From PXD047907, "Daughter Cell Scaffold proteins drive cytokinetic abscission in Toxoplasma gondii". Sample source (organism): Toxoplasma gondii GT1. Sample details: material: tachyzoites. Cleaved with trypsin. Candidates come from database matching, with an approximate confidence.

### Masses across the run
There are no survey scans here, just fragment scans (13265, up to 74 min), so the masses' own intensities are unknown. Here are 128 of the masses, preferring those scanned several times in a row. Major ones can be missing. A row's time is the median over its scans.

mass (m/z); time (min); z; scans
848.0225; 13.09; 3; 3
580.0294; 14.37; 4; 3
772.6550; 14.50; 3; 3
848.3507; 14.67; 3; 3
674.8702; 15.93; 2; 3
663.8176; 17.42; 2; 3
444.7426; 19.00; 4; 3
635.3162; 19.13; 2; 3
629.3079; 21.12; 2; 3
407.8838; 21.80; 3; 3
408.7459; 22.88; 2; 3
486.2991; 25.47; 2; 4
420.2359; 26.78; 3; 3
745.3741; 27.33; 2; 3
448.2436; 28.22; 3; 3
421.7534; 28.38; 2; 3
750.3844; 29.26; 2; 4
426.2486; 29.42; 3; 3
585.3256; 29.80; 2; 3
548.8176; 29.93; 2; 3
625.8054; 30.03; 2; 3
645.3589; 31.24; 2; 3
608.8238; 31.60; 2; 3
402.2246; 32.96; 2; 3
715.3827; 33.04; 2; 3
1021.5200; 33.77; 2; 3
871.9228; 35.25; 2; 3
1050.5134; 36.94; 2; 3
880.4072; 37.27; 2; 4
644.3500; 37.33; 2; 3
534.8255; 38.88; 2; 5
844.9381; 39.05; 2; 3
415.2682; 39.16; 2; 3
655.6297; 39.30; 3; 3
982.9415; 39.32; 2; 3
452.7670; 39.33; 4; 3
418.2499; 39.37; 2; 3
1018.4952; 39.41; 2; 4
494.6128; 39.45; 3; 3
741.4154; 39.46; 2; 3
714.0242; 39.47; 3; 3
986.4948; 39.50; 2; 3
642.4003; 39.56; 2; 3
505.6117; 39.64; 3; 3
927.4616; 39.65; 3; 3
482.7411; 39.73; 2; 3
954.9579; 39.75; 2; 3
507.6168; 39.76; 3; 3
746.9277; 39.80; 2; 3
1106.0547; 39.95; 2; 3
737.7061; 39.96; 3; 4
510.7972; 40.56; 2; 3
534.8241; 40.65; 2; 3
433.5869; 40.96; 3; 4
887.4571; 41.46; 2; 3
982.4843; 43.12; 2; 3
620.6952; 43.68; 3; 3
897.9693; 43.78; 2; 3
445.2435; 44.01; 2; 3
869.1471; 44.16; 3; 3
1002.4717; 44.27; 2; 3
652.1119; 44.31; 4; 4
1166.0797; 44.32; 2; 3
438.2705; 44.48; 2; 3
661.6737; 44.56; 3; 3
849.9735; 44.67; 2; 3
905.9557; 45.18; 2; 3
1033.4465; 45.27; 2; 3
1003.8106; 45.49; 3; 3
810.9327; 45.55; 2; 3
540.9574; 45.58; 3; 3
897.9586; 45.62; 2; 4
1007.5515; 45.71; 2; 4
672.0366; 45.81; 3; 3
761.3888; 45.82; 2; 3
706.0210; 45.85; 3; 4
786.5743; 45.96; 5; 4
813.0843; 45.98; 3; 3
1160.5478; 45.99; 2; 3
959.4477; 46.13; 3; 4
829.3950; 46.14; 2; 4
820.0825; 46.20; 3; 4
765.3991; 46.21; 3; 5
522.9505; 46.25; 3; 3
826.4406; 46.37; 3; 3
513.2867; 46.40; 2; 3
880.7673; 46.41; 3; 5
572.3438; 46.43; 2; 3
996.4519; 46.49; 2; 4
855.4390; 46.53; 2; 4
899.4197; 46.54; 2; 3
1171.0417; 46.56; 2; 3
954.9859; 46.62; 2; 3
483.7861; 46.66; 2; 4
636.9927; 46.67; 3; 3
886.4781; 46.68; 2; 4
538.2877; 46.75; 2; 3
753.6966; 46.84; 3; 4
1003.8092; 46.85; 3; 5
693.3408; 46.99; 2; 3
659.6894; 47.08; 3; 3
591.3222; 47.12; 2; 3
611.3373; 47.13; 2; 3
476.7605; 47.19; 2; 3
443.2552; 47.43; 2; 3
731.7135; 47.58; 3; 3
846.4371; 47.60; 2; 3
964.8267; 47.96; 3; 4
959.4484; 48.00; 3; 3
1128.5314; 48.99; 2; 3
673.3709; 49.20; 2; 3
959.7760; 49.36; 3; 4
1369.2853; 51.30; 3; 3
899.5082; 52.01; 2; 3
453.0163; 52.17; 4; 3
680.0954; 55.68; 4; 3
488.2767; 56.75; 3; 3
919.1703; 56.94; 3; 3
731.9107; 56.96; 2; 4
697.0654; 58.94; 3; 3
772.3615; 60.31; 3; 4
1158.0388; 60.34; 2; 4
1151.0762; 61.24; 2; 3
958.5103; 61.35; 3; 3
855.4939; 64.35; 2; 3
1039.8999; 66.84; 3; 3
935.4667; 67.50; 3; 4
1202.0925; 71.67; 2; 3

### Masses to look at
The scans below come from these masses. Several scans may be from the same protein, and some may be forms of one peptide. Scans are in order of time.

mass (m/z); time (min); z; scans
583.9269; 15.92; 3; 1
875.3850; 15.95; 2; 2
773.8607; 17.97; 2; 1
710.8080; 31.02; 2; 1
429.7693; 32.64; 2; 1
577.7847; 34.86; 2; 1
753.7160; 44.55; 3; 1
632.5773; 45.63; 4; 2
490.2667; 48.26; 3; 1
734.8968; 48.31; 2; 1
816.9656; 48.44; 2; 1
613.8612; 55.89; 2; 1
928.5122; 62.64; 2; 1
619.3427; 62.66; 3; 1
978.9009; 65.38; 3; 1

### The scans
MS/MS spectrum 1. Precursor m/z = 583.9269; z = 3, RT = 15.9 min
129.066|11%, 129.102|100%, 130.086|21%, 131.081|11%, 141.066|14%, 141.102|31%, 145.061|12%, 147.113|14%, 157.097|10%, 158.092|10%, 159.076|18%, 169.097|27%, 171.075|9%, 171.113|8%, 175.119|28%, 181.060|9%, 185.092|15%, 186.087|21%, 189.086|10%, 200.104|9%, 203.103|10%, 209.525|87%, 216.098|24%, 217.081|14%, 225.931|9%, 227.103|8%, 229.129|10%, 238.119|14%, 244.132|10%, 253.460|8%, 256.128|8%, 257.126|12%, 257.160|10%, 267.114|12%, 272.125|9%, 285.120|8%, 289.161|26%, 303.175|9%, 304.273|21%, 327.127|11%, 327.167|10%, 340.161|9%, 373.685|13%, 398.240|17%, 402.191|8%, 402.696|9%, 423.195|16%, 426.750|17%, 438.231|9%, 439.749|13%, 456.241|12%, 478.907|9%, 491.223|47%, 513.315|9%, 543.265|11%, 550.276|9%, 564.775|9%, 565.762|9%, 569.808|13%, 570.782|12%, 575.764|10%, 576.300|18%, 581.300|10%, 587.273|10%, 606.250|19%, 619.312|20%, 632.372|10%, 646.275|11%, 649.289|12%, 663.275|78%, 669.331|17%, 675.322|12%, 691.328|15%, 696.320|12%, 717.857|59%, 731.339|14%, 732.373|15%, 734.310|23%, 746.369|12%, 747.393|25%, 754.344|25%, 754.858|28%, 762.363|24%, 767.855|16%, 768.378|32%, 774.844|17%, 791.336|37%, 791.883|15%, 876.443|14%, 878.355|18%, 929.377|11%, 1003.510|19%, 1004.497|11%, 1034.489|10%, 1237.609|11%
Potential peptides:
- AGGATTPSAASSGAGDSDGGR - near certain, 99%
Source protein: UBA/TS-N domain-containing protein (TGGT1_311690, S7USY4)
Assigned peaks:
b2	129.066
a3	158.092
y1	175.119
b3	186.087
int(SGA)	216.098
a4	229.129
int(PSA-H2O)	238.119
int(PSA)	256.128
b4	257.126
y3	289.161
int(PSAA)	327.167
b5-H2O	340.161
y5	491.223
y6	606.250
y15(2+)	646.275
y7	663.275
b9-H2O	696.320
y8	734.310
y9	791.336
y10	878.355

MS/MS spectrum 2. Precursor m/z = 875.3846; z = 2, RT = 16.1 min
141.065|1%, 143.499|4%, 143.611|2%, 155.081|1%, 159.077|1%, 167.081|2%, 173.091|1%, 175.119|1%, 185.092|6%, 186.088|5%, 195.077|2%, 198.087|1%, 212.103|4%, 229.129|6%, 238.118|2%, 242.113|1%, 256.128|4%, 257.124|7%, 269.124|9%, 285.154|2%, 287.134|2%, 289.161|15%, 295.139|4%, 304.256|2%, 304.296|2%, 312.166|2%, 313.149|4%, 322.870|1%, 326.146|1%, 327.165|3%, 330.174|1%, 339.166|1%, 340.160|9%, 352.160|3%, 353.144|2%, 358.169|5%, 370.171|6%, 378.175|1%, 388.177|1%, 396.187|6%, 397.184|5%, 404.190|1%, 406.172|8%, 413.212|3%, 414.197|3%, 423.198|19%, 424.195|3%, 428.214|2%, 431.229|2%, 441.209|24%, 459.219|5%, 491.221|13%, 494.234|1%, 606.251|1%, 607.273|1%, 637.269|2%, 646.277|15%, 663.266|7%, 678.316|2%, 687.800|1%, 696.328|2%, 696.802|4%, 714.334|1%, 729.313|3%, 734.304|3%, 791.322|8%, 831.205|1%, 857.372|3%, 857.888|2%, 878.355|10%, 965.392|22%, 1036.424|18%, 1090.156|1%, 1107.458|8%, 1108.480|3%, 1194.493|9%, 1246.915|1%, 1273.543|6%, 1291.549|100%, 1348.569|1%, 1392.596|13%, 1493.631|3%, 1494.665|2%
The same neutral mass as scan 1, in a different charge state and at about the same time. Recurring here: that scan's y3, y5, y6, y7, y8, y9, y10 and y15(2+).
Potential peptides:
- AGGATTPSAASSGAGDSDGGR - near certain, 99%
Source protein: UBA/TS-N domain-containing protein (TGGT1_311690, S7USY4)
Assigned peaks:
int(SA-H2O)	141.065
int(AT-H2O)	155.081
int(SA)	159.077
int(PS-H2O)	167.081
int(AT)	173.091
y1	175.119
int(PS)	185.092
b3	186.088
a4	229.129
int(PSA-H2O)	238.118
int(PSA)	256.128
b4	257.124
int(GGAT)	287.134
y3	289.161
int(PSAA)	327.165
a5	330.174
b5-H2O	340.160
b5	358.169
y4	404.190
int(PSAAS)	414.197
b6-H2O	441.209
b6	459.219
y5	491.221
y6	606.251
y15-H2O(2+)	637.269
y15(2+)	646.277
y7	663.266
y16-H2O(2+)	687.800
b9-H2O	696.328
y16(2+)	696.802
b9	714.334
y8	734.304
y9	791.322
y10	878.355
y11	965.392
y12	1036.424
y13	1107.458
y14	1194.493
y15-H2O	1273.543
y15	1291.549
y16	1392.596
y17	1493.631

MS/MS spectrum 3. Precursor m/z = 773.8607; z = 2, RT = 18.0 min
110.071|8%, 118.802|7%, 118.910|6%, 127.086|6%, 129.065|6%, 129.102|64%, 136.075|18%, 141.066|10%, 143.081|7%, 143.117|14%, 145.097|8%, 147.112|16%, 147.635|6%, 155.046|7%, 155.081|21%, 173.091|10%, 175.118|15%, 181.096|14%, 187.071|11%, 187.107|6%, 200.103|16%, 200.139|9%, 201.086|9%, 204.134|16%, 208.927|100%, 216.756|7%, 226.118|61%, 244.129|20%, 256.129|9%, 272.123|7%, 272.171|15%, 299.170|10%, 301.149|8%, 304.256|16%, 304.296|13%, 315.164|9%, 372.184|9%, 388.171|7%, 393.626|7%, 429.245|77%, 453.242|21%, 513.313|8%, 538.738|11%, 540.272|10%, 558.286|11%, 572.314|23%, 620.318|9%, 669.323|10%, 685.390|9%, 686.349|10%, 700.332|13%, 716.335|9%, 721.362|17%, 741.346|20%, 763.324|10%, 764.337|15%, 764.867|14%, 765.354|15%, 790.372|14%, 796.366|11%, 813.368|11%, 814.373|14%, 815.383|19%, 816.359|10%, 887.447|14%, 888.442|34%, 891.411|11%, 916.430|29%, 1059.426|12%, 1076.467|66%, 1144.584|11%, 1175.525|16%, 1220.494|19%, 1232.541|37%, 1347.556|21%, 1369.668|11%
Potential peptides:
- ATAAGVC[Carbamidomethyl]TEQEPQGK - near certain, 99%
Source protein: Suppressor of forked domain-containing protein (TGGT1_230010, S7V2H5)
Assigned peaks:
int(AG)	129.065
y1-H2O	129.102
int(AA)	143.081
a2	145.097
y1	147.112
b2-H2O	155.081
b2	173.091
y2-NH3	187.107
int(AAG)	200.103
y2	204.134
b3-H2O	226.118
b3	244.129
int(AAGV)	299.170
int(TAAG)	301.149
b4	315.164
b5	372.184
y4	429.245
b6-H2O	453.242
y9(2+)	538.738
y5-H2O	540.272
y5	558.286
y6-NH3	669.323
y6	686.349
precursor-H2O(2+)	764.867
precursor-NH3(2+)	765.354
y7	815.383
y8	916.430
y9-NH3	1059.426
y9	1076.467
y10	1175.525
y11	1232.541

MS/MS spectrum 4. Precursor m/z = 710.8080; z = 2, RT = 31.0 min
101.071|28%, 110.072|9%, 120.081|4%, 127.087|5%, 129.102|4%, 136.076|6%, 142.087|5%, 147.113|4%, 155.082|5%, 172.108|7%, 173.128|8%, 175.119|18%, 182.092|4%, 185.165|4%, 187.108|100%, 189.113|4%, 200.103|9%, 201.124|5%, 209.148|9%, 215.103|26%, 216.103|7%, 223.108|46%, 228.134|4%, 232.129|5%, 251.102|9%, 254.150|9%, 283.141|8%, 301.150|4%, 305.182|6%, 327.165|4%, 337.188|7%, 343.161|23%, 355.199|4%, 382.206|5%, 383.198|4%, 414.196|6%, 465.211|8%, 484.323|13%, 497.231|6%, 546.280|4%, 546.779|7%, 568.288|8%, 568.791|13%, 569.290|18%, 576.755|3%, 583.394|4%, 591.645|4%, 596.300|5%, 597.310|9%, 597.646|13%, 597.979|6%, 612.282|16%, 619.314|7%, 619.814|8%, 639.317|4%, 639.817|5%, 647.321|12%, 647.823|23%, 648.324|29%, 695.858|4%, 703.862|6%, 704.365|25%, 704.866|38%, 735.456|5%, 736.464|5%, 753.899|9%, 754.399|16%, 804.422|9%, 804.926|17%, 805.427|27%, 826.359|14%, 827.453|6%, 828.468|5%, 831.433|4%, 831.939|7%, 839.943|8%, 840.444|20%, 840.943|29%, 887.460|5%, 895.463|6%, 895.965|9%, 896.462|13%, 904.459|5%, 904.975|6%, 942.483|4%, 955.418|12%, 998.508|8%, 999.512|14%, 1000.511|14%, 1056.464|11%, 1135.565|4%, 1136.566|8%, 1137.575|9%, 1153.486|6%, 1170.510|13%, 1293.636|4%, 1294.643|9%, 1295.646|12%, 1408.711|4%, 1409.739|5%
Potential peptides:
- SYNTEDVFC[Carbamidomethyl]SAK - very likely, 90%
Source protein: Immune mapped protein 2 N-terminal domain-containing protein (TGGT1_253820, A0A125YVL0)
Assigned peaks:
imm. F	120.081
y1-H2O	129.102
imm. Y	136.076
y1	147.113
y2-NH3	201.124
a2	223.108
b2	251.102
y3	305.182
y4	465.211
y10-H2O(2+)	576.755
y5	612.282
y8	955.418
y9	1056.464
y10-NH3	1153.486
y10	1170.510

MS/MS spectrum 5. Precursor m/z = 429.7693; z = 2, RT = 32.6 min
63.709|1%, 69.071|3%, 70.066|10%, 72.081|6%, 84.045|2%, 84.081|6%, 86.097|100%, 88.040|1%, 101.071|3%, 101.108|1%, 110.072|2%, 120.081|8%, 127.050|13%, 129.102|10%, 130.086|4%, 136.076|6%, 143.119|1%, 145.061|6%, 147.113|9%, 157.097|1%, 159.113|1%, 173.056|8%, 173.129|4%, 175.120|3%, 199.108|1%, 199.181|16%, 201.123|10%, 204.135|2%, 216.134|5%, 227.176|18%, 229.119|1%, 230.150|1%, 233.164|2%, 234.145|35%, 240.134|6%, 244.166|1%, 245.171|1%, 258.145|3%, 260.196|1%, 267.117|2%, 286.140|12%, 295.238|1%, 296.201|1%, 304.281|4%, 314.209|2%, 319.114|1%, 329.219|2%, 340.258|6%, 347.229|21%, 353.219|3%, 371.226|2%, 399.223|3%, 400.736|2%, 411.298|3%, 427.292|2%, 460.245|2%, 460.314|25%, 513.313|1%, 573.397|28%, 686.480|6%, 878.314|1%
Potential peptides:
- GDILIISK - near certain, 99%
Source protein: Immune mapped protein 2 N-terminal domain-containing protein (TGGT1_253820, A0A125YVL0)
Assigned peaks:
imm. K-NH3	84.081
imm. L/I	86.097
imm. D	88.040
imm. K	101.108
y1-H2O	129.102
y1-NH3	130.086
a2	145.061
y1	147.113
b2	173.056
int(IS-CO)	173.129
int(IL-CO)	199.181
int(IS)	201.123
y2-H2O	216.134
int(IL)	227.176
int(DI)	229.119
y2	234.145
a3	258.145
b3	286.140
int(IIS)	314.209
y3-H2O	329.219
int(ILI)	340.258
y3	347.229
b4	399.223
int(LIIS)	427.292
y4	460.314
y5	573.397
y6	686.480

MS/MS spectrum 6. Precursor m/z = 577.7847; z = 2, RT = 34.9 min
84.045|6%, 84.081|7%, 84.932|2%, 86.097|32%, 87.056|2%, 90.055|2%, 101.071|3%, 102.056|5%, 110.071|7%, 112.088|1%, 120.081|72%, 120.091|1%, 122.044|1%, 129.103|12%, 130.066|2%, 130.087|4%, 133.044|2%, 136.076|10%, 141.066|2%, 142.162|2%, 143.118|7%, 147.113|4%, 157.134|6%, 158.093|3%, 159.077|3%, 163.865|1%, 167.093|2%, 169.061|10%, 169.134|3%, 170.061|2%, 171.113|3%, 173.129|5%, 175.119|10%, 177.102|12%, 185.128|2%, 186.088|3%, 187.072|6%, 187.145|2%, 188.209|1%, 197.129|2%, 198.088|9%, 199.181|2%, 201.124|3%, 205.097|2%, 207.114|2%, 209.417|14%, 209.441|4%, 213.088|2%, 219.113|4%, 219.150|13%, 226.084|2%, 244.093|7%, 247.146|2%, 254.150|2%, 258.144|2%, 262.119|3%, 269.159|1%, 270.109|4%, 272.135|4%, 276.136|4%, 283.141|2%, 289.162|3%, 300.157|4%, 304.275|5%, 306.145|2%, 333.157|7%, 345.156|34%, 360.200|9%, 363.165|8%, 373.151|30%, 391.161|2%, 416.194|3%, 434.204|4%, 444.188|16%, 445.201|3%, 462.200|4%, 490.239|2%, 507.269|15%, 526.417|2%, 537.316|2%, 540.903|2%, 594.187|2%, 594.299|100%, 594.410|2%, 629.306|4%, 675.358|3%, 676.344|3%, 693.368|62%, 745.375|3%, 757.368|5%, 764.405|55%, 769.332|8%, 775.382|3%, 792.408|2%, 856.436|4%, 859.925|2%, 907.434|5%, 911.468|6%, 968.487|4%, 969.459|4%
Potential peptides:
- EGGFAVSFANR - near certain, 99%
Source protein: Immune mapped protein 2 N-terminal domain-containing protein (TGGT1_253820, A0A125YVL0)
Assigned peaks:
imm. E-H2O	84.045
imm. N	87.056
a1	102.056
imm. R-NH3	112.088
imm. F	120.081
int(AV-CO)	143.118
y1-NH3	158.093
a2	159.077
b2-H2O	169.061
int(AV)	171.113
y1	175.119
int(GF-CO)	177.102
int(AN)	186.088
b2	187.072
int(GF)	205.097
int(FA)	219.113
b3-H2O	226.084
b3	244.093
int(AVS)	258.144
int(GGF)	262.119
y2-NH3	272.135
int(GFA)	276.136
y2	289.162
int(SFA)	306.145
int(FAN)	333.157
y3	360.200
a4	363.165
b4-H2O	373.151
b4	391.161
a5	434.204
b5-H2O	444.188
b5	462.200
y4-NH3	490.239
y4	507.269
y5	594.299
y6-H2O	675.358
y6-NH3	676.344
y6	693.368
y7	764.405
y8	911.468
y9	968.487

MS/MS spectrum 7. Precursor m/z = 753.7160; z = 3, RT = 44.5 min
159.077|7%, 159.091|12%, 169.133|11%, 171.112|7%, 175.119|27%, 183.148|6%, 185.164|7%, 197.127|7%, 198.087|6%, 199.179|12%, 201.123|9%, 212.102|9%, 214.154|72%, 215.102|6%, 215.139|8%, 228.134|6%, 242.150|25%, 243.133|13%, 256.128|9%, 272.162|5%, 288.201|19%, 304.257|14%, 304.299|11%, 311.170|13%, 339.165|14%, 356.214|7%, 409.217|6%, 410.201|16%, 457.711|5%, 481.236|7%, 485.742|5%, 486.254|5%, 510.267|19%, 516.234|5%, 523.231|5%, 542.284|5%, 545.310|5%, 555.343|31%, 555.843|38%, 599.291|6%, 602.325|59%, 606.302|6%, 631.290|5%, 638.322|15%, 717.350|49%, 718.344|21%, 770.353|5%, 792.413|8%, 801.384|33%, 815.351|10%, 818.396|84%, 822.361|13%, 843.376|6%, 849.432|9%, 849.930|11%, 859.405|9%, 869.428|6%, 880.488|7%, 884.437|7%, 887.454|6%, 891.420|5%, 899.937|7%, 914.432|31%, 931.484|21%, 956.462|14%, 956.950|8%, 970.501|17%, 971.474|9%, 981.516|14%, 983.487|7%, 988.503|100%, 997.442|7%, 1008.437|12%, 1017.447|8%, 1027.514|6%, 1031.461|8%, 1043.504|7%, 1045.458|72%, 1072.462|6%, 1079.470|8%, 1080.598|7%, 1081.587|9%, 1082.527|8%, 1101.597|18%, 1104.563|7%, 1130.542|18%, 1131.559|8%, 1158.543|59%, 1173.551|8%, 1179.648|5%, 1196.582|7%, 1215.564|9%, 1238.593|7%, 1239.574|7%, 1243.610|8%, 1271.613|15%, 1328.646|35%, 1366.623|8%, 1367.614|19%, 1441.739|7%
Potential peptides:
- ADLDERDVMLLGLTDGQEIR - near certain, 99%
Source protein: Immune mapped protein 2 N-terminal domain-containing protein (TGGT1_253820, A0A125YVL0)
Assigned peaks:
a2	159.077
int(LG)	171.112
y1	175.119
int(LT-H2O)	197.127
int(DV)	215.102
int(LT)	215.139
int(EI)	243.133
a3	272.162
y2	288.201
b8(2+)	457.711
y9-H2O(2+)	485.742
b9(2+)	523.231
y10-H2O(2+)	542.284
y4	545.310
y5	602.325
y6	717.350
y7-NH3	801.384
b7	815.351
y7	818.396
y15-NH3(2+)	849.930
b8	914.432
y8	931.484
y9-H2O	970.501
y9-NH3	971.474
y9	988.503
b9	1045.458
y10	1101.597
a10	1130.542
b10	1158.543
b11	1271.613
b12	1328.646
b13	1441.739

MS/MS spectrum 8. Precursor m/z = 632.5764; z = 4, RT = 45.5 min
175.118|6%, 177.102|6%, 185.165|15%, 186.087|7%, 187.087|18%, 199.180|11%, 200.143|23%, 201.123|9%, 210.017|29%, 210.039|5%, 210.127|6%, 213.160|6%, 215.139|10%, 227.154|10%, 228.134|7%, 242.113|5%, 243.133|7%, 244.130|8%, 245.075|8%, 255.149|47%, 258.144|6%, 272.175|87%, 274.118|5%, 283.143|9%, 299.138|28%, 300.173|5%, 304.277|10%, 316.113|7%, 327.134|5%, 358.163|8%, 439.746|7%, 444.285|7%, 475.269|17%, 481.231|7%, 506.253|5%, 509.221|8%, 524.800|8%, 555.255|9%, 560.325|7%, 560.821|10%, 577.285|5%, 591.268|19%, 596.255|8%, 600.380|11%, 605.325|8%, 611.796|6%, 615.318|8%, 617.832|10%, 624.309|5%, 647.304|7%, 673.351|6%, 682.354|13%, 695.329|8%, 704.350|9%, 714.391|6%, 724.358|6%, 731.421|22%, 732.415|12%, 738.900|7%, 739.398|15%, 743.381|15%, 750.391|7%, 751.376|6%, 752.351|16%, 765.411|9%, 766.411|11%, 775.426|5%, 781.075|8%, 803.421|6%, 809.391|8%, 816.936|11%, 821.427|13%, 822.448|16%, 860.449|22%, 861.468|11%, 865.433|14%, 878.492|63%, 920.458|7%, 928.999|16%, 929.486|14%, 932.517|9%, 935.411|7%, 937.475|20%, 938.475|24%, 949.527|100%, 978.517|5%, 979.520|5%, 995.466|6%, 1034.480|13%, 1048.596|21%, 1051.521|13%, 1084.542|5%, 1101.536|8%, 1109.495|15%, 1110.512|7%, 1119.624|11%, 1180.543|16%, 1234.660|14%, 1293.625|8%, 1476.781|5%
Potential peptides:
- WIGQWHSGVLEDAVAFMRPTVK - near certain, 99%
Source protein: Immune mapped protein 2 N-terminal domain-containing protein (TGGT1_253820, A0A125YVL0)
Assigned peaks:
int(VL-CO)	185.165
int(GQ)	186.087
int(TV)	201.123
int(VL)	213.160
int(LE-CO)	215.139
int(LE)	243.133
int(SGV)	244.130
int(ED)	245.075
a2	272.175
b2	300.173
int(EDA)	316.113
int(LED)	358.163
y7(2+)	439.746
y4	444.285
y8(2+)	475.269
int(AFMR)	506.253
int(GQWH)	509.221
y9(2+)	524.800
y10(2+)	560.325
y5	600.380
y11(2+)	617.832
y12-H2O(2+)	673.351
y12(2+)	682.354
y6-NH3	714.391
y6	731.421
y13(2+)	738.900
y20(3+)	743.381
y21(3+)	781.075
y15(2+)	816.936
y16(2+)	860.449
y7-NH3	861.468
y7	878.492
y17-NH3(2+)	920.458
y17(2+)	928.999
y8-NH3	932.517
b8-NH3	935.411
y8	949.527
b9-NH3	1034.480
y9	1048.596
b9	1051.521
y10	1119.624
y11	1234.660
b11	1293.625
y13	1476.781

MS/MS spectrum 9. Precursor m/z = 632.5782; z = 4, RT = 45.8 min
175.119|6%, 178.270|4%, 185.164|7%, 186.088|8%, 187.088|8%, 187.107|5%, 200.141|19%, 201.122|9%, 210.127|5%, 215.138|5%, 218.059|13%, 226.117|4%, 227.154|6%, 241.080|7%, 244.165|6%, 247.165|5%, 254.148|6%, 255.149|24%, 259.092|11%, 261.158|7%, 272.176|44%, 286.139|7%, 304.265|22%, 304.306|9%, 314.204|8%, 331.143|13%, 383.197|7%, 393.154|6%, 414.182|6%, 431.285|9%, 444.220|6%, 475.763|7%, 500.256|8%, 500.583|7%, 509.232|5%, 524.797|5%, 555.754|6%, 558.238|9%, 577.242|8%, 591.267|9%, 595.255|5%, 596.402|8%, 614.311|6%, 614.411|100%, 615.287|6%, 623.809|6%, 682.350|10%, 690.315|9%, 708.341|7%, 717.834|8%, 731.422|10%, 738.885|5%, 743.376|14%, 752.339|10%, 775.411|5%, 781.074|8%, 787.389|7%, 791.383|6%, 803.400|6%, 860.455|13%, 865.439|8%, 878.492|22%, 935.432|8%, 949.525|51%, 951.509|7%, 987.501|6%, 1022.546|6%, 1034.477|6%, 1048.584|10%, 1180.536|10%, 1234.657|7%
The same precursor as scan 8 and at about the same time. The peaks in common include scan 8's y9, y9(2+), y11, y12(2+), y13(2+), y16(2+), y20(3+) and y21(3+).
Potential peptides:
- WIGQWHSGVLEDAVAFMRPTVK - very likely, 90%
Source protein: Immune mapped protein 2 N-terminal domain-containing protein (TGGT1_253820, A0A125YVL0)
Assigned peaks:
a2	272.176
int(DAV)	286.139
y9(2+)	524.797
y12(2+)	682.350
y6	731.422
y13(2+)	738.885
y20(3+)	743.376
y21(3+)	781.074
y16(2+)	860.455
y7	878.492
y8	949.525
b9-NH3	1034.477
y9	1048.584
y11	1234.657

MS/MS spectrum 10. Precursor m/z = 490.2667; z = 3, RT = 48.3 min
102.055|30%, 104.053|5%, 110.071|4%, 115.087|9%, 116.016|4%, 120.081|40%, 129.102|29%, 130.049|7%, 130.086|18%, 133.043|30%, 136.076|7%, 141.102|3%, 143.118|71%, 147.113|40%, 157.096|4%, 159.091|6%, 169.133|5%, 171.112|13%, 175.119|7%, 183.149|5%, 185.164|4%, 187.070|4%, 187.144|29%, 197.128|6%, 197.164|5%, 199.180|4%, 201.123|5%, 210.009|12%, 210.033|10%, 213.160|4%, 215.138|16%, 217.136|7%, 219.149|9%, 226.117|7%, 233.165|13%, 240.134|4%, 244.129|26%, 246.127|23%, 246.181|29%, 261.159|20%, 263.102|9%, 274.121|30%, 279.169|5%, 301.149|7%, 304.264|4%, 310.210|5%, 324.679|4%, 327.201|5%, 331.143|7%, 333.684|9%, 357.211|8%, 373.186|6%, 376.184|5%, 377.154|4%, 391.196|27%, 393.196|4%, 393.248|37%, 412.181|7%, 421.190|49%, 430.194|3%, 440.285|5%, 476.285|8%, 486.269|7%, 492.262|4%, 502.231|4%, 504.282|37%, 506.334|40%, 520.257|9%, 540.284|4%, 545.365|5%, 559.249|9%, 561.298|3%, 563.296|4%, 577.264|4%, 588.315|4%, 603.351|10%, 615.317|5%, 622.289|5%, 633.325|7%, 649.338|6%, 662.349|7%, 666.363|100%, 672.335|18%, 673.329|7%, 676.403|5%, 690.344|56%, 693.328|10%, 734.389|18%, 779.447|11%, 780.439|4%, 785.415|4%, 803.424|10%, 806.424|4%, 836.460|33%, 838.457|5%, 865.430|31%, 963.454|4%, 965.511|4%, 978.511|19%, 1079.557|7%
Potential peptides:
- KDFLEGLC[Carbamidomethyl]LFVK - near certain, 99%
Source protein: Immune mapped protein 2 N-terminal domain-containing protein (TGGT1_253820, A0A125YVL0)
Assigned peaks:
imm. E	102.055
imm. F	120.081
y1-H2O	129.102
y1-NH3	130.086
imm. C(cam)	133.043
int(GL-CO)	143.118
y1	147.113
int(GL)	171.112
int(EG)	187.070
y3(2+)	197.128
b2-H2O	226.117
int(FL-CO)	233.165
b2	244.129
int(LC[Carbamidomethyl]-CO)	246.127
y2	246.181
int(FL)	261.159
int(DF)	263.102
int(LC[Carbamidomethyl])	274.121
int(GLC[Carbamidomethyl])	331.143
y5(2+)	333.684
b3-H2O	373.186
int(DFL)	376.184
b3	391.196
y3	393.248
int(C[Carbamidomethyl]LF)	421.190
a4	476.285
b4-H2O	486.269
b4	504.282
y4	506.334
int(C[Carbamidomethyl]LFV)	520.257
b5-H2O	615.317
b5	633.325
y5-NH3	649.338
a6	662.349
y5	666.363
b6-H2O	672.335
b6	690.344
y6	779.447
b7-H2O	785.415
b7	803.424
y7	836.460
b8	963.454
y8	965.511

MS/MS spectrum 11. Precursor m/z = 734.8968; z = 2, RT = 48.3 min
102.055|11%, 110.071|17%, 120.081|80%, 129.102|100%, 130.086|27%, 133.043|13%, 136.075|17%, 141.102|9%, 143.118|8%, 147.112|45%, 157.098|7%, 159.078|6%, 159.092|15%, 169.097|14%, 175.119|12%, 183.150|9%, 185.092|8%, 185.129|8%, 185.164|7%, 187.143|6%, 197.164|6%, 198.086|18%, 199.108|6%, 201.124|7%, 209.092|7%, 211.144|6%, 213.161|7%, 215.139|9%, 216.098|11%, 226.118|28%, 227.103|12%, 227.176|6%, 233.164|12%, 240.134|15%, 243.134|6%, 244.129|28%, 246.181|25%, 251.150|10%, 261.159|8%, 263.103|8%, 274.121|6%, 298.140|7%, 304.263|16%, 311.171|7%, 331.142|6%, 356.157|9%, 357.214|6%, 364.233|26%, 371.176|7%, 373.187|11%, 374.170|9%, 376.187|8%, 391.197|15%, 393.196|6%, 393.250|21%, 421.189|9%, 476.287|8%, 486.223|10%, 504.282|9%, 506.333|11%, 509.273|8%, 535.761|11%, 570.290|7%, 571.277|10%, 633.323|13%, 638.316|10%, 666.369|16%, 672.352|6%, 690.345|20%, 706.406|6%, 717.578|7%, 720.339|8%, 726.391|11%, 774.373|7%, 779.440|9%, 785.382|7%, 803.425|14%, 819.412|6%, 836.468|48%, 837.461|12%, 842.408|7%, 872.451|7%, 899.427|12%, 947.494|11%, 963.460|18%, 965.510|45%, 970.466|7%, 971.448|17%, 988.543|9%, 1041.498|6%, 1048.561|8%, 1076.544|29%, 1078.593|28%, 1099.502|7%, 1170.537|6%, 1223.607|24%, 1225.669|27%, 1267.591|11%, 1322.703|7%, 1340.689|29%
Same neutral mass as scan 10, at another charge and at about the same time. Shared peaks include that scan's y1, y2, y3, y4, y5, y6, y7 and y8.
Potential peptides:
- KDFLEGLC[Carbamidomethyl]LFVK - near certain, 99%
Source protein: Immune mapped protein 2 N-terminal domain-containing protein (TGGT1_253820, A0A125YVL0)
Assigned peaks:
imm. E	102.055
imm. F	120.081
y1-H2O	129.102
y1-NH3	130.086
imm. C(cam)	133.043
y1	147.112
int(LE-CO)	215.139
b2-H2O	226.118
b2-NH3	227.103
int(FL-CO)	233.164
int(LE)	243.134
b2	244.129
y2	246.181
int(FL)	261.159
int(DF)	263.103
int(LC[Carbamidomethyl])	274.121
int(GLC[Carbamidomethyl])	331.142
b3-H2O	373.187
b3-NH3	374.170
int(DFL)	376.187
b3	391.197
y3	393.250
int(C[Carbamidomethyl]LF)	421.189
a4	476.287
b4	504.282
y4	506.333
b5	633.323
y5	666.369
b6	690.345
y6	779.440
b7	803.425
y7	836.468
y8-H2O	947.494
b8	963.460
y8	965.510
b9	1076.544
y9	1078.593
b10	1223.607
y10	1225.669
y11	1340.689

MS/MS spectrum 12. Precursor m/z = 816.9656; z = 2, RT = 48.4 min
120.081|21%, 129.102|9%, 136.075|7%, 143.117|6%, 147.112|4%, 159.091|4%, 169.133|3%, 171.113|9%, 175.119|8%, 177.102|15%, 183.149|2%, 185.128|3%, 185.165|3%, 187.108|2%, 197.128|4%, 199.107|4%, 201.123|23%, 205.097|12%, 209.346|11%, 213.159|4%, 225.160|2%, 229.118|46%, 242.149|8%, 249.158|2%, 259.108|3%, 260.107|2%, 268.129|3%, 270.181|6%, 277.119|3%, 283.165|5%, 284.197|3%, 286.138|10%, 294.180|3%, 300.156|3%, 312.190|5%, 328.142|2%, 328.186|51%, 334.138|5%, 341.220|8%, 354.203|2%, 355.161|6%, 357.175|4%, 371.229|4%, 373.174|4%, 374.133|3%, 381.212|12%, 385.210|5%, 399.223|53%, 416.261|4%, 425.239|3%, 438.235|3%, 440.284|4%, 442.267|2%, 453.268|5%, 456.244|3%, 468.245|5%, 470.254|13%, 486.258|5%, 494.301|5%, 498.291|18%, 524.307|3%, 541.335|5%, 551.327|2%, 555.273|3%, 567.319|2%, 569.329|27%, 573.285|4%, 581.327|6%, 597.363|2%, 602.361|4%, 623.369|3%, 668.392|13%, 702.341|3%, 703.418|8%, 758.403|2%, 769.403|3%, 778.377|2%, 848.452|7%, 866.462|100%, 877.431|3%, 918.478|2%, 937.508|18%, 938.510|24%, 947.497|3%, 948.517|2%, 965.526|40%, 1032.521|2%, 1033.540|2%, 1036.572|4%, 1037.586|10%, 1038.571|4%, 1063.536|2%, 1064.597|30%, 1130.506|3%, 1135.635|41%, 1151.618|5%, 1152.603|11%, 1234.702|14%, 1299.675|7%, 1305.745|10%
Potential peptides:
- DLVAVAVVPTSSISFK - near certain, 99%
Source protein: Immune mapped protein 2 N-terminal domain-containing protein (TGGT1_253820, A0A125YVL0)
Assigned peaks:
imm. F	120.081
y1-H2O	129.102
int(VA-CO)	143.117
y1	147.112
int(VP-CO)	169.133
int(VA)	171.113
int(LV-CO)	185.165
int(VP)	197.128
int(PT)	199.107
a2	201.123
int(LV)	213.159
b2	229.118
int(AVA)	242.149
int(PTS-H2O)	268.129
int(VAV)	270.181
int(LVA)	284.197
int(PTS)	286.138
y2	294.180
b3	328.186
int(VAVA)	341.220
a4	371.229
int(PTSS)	373.174
y3	381.212
int(VPTS)	385.210
b4	399.223
int(PTSSI)	486.258
y4	494.301
b5	498.291
a6	541.335
b6	569.329
int(PTSSIS)	573.285
y5	581.327
b7	668.392
y7	769.403
y8-H2O	848.452
y8	866.462
y9	965.526
y10	1064.597
y11	1135.635
y12	1234.702
y13	1305.745
Looks chimeric with: GFEFDVAYTSVLQR (2+), giving y1 175.119, b2 205.097, b3 334.138, y3 416.261, y5 602.361, y8 937.508, y9 1036.572

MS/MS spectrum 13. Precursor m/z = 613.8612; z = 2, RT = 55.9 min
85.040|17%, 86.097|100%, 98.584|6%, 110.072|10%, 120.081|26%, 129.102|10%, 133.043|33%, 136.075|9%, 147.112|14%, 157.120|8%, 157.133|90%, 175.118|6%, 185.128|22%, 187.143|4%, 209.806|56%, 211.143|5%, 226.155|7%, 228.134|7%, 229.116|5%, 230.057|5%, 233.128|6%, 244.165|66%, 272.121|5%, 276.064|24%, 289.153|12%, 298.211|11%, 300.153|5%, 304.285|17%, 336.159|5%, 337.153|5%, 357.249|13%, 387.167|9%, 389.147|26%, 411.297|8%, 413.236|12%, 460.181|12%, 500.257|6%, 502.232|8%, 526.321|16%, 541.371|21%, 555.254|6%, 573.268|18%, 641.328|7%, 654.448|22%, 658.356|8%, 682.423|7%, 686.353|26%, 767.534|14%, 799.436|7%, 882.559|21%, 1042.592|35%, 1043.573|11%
Potential peptides:
- AIC[Carbamidomethyl]DLLALLPK - near certain, 99%
Source protein: Suppressor of forked domain-containing protein (TGGT1_230010, S7V2H5)
Assigned peaks:
imm. L/I	86.097
y1-H2O	129.102
imm. C(cam)	133.043
y1	147.112
a2	157.133
b2	185.128
int(LP)	211.143
y2-H2O	226.155
int(DL)	229.116
y2	244.165
int(C[Carbamidomethyl]D)	276.064
int(LLA)	298.211
y3	357.249
int(IC[Carbamidomethyl]D)	389.147
int(LLAL)	411.297
int(DLLA)	413.236
b4	460.181
int(IC[Carbamidomethyl]DL)	502.232
y5	541.371
b5-H2O	555.254
b5	573.268
y6	654.448
a6	658.356
b6	686.353
y7	767.534
y8	882.559
y9	1042.592

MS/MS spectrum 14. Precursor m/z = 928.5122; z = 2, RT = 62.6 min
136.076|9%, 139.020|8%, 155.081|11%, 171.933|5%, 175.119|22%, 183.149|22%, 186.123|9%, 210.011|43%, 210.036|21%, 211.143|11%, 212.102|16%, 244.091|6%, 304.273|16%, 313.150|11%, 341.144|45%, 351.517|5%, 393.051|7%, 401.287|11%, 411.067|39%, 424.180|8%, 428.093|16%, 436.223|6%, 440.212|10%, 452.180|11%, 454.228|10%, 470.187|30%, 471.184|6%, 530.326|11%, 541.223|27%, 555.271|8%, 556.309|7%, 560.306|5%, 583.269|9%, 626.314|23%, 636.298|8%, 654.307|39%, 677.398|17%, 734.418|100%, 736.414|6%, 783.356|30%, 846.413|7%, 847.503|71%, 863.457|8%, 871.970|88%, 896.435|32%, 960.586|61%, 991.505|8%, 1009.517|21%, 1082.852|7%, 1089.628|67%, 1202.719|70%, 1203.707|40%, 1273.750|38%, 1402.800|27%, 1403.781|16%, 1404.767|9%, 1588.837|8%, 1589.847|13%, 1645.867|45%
Potential peptides:
- IPGGEEALELLGFELLR - near certain, 99%
Source protein: UBA/TS-N domain-containing protein (TGGT1_311690, S7USY4)
Assigned peaks:
int(PG)	155.081
y1	175.119
a2	183.149
b2	211.143
int(PGG)	212.102
y3	401.287
b5-H2O	436.223
b5	454.228
y4	530.326
b6	583.269
a7	626.314
b7-H2O	636.298
b7	654.307
y5	677.398
y6	734.418
y7	847.503
y16-NH3(2+)	863.457
y16(2+)	871.970
b9	896.435
y8	960.586
b10-H2O	991.505
b10	1009.517
y9	1089.628
y10	1202.719
y11	1273.750
y12	1402.800
y15	1645.867
Looks chimeric with: AGDPEALQAALENQMWNFLPTEIVK (3+), giving b3 244.091, b4 341.144, b5 470.187, b6 541.223

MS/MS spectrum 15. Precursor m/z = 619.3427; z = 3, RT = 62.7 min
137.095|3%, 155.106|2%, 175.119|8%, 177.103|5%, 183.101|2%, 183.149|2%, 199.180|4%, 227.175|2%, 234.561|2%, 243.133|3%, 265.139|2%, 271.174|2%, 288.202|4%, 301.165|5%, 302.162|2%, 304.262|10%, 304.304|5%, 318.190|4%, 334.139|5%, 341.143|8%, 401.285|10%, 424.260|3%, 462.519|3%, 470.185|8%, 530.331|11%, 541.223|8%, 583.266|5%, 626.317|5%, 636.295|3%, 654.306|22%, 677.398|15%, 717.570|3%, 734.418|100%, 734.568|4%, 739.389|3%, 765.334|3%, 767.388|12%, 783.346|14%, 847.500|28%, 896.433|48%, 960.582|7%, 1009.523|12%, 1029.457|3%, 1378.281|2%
Same neutral mass as scan 14, at another charge and at about the same time. The peaks in common include scan 14's b10, y1, y3, y4, y5, y6, y7 and y8.
Potential peptides:
- IPGGEEALELLGFELLR - near certain, 99%
Source protein: UBA/TS-N domain-containing protein (TGGT1_311690, S7USY4)
Assigned peaks:
y1	175.119
a2	183.149
int(LL-CO)	199.180
int(LL)	227.175
int(LE)	243.133
y2-NH3	271.174
y2	288.202
int(GFE)	334.139
int(PGGE)	341.143
y3	401.285
y7(2+)	424.260
int(PGGEE)	470.185
y4	530.331
int(PGGEEA)	541.223
b6	583.266
a7	626.317
b7-H2O	636.295
b7	654.306
y5	677.398
y6	734.418
b8	767.388
y7	847.500
b9	896.433
y8	960.582
b10	1009.523

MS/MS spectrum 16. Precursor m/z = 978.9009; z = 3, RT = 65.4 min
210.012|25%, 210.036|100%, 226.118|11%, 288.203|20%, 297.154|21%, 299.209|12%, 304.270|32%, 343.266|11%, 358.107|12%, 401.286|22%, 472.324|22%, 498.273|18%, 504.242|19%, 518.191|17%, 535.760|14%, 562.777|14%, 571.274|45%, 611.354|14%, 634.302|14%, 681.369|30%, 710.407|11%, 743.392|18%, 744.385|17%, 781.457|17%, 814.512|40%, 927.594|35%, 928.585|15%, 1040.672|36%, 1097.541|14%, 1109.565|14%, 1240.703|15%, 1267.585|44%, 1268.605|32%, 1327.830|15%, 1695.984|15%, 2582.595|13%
Potential peptides:
- LGGVSTDLPVSITPQAASSLLLTQLALIR - very likely, 90%
Source protein: Uncharacterized protein (TGGT1_268260, S7WL56)
Assigned peaks:
y2	288.203
int(PQA)	297.154
y3	401.286
y4	472.324
b8	743.392
y7	814.512
y8	927.594
y9	1040.672
y12	1327.830

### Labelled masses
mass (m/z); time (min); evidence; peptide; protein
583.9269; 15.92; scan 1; AGGATTPSAASSGAGDSDGGR; UBA/TS-N domain-containing protein (S7USY4)
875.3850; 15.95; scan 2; AGGATTPSAASSGAGDSDGGR; UBA/TS-N domain-containing protein (S7USY4)
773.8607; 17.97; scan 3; ATAAGVC[Carbamidomethyl]TEQEPQGK; Suppressor of forked domain-containing protein (S7V2H5)
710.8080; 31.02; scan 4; SYNTEDVFC[Carbamidomethyl]SAK; Immune mapped protein 2 N-terminal domain-containing protein (A0A125YVL0)
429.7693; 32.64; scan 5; GDILIISK; Immune mapped protein 2 N-terminal domain-containing protein (A0A125YVL0)
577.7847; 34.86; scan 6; EGGFAVSFANR; Immune mapped protein 2 N-terminal domain-containing protein (A0A125YVL0)
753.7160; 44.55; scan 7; ADLDERDVMLLGLTDGQEIR; Immune mapped protein 2 N-terminal domain-containing protein (A0A125YVL0)
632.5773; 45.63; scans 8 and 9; WIGQWHSGVLEDAVAFMRPTVK; Immune mapped protein 2 N-terminal domain-containing protein (A0A125YVL0)
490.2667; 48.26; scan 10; KDFLEGLC[Carbamidomethyl]LFVK; Immune mapped protein 2 N-terminal domain-containing protein (A0A125YVL0)
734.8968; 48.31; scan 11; KDFLEGLC[Carbamidomethyl]LFVK; Immune mapped protein 2 N-terminal domain-containing protein (A0A125YVL0)
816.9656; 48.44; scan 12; DLVAVAVVPTSSISFK; Immune mapped protein 2 N-terminal domain-containing protein (A0A125YVL0)
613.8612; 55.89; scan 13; AIC[Carbamidomethyl]DLLALLPK; Suppressor of forked domain-containing protein (S7V2H5)
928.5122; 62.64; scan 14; IPGGEEALELLGFELLR; UBA/TS-N domain-containing protein (S7USY4)
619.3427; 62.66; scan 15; IPGGEEALELLGFELLR; UBA/TS-N domain-containing protein (S7USY4)
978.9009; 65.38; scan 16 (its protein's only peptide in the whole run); LGGVSTDLPVSITPQAASSLLLTQLALIR; Uncharacterized protein (S7WL56) (rests on one peptide)

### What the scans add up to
- Scans 1, 2, 14 and 15: 2 peptides of UBA/TS-N domain-containing protein (TGGT1_311690, S7USY4). These scans cover residues 271-287 and 347-367 of its 417 residues.
- Scans 3 and 13: 2 peptides of Suppressor of forked domain-containing protein (TGGT1_230010, S7V2H5). These scans cover residues 847-861 and 926-936 of its 1295 residues.
- Scans 4, 5, 6, 7, 8, 9, 10, 11 and 12: 7 peptides of Immune mapped protein 2 N-terminal domain-containing protein (TGGT1_253820, A0A125YVL0). These scans cover residues 80-101, 127-138, 145-200 and 216-226 of its 226 residues.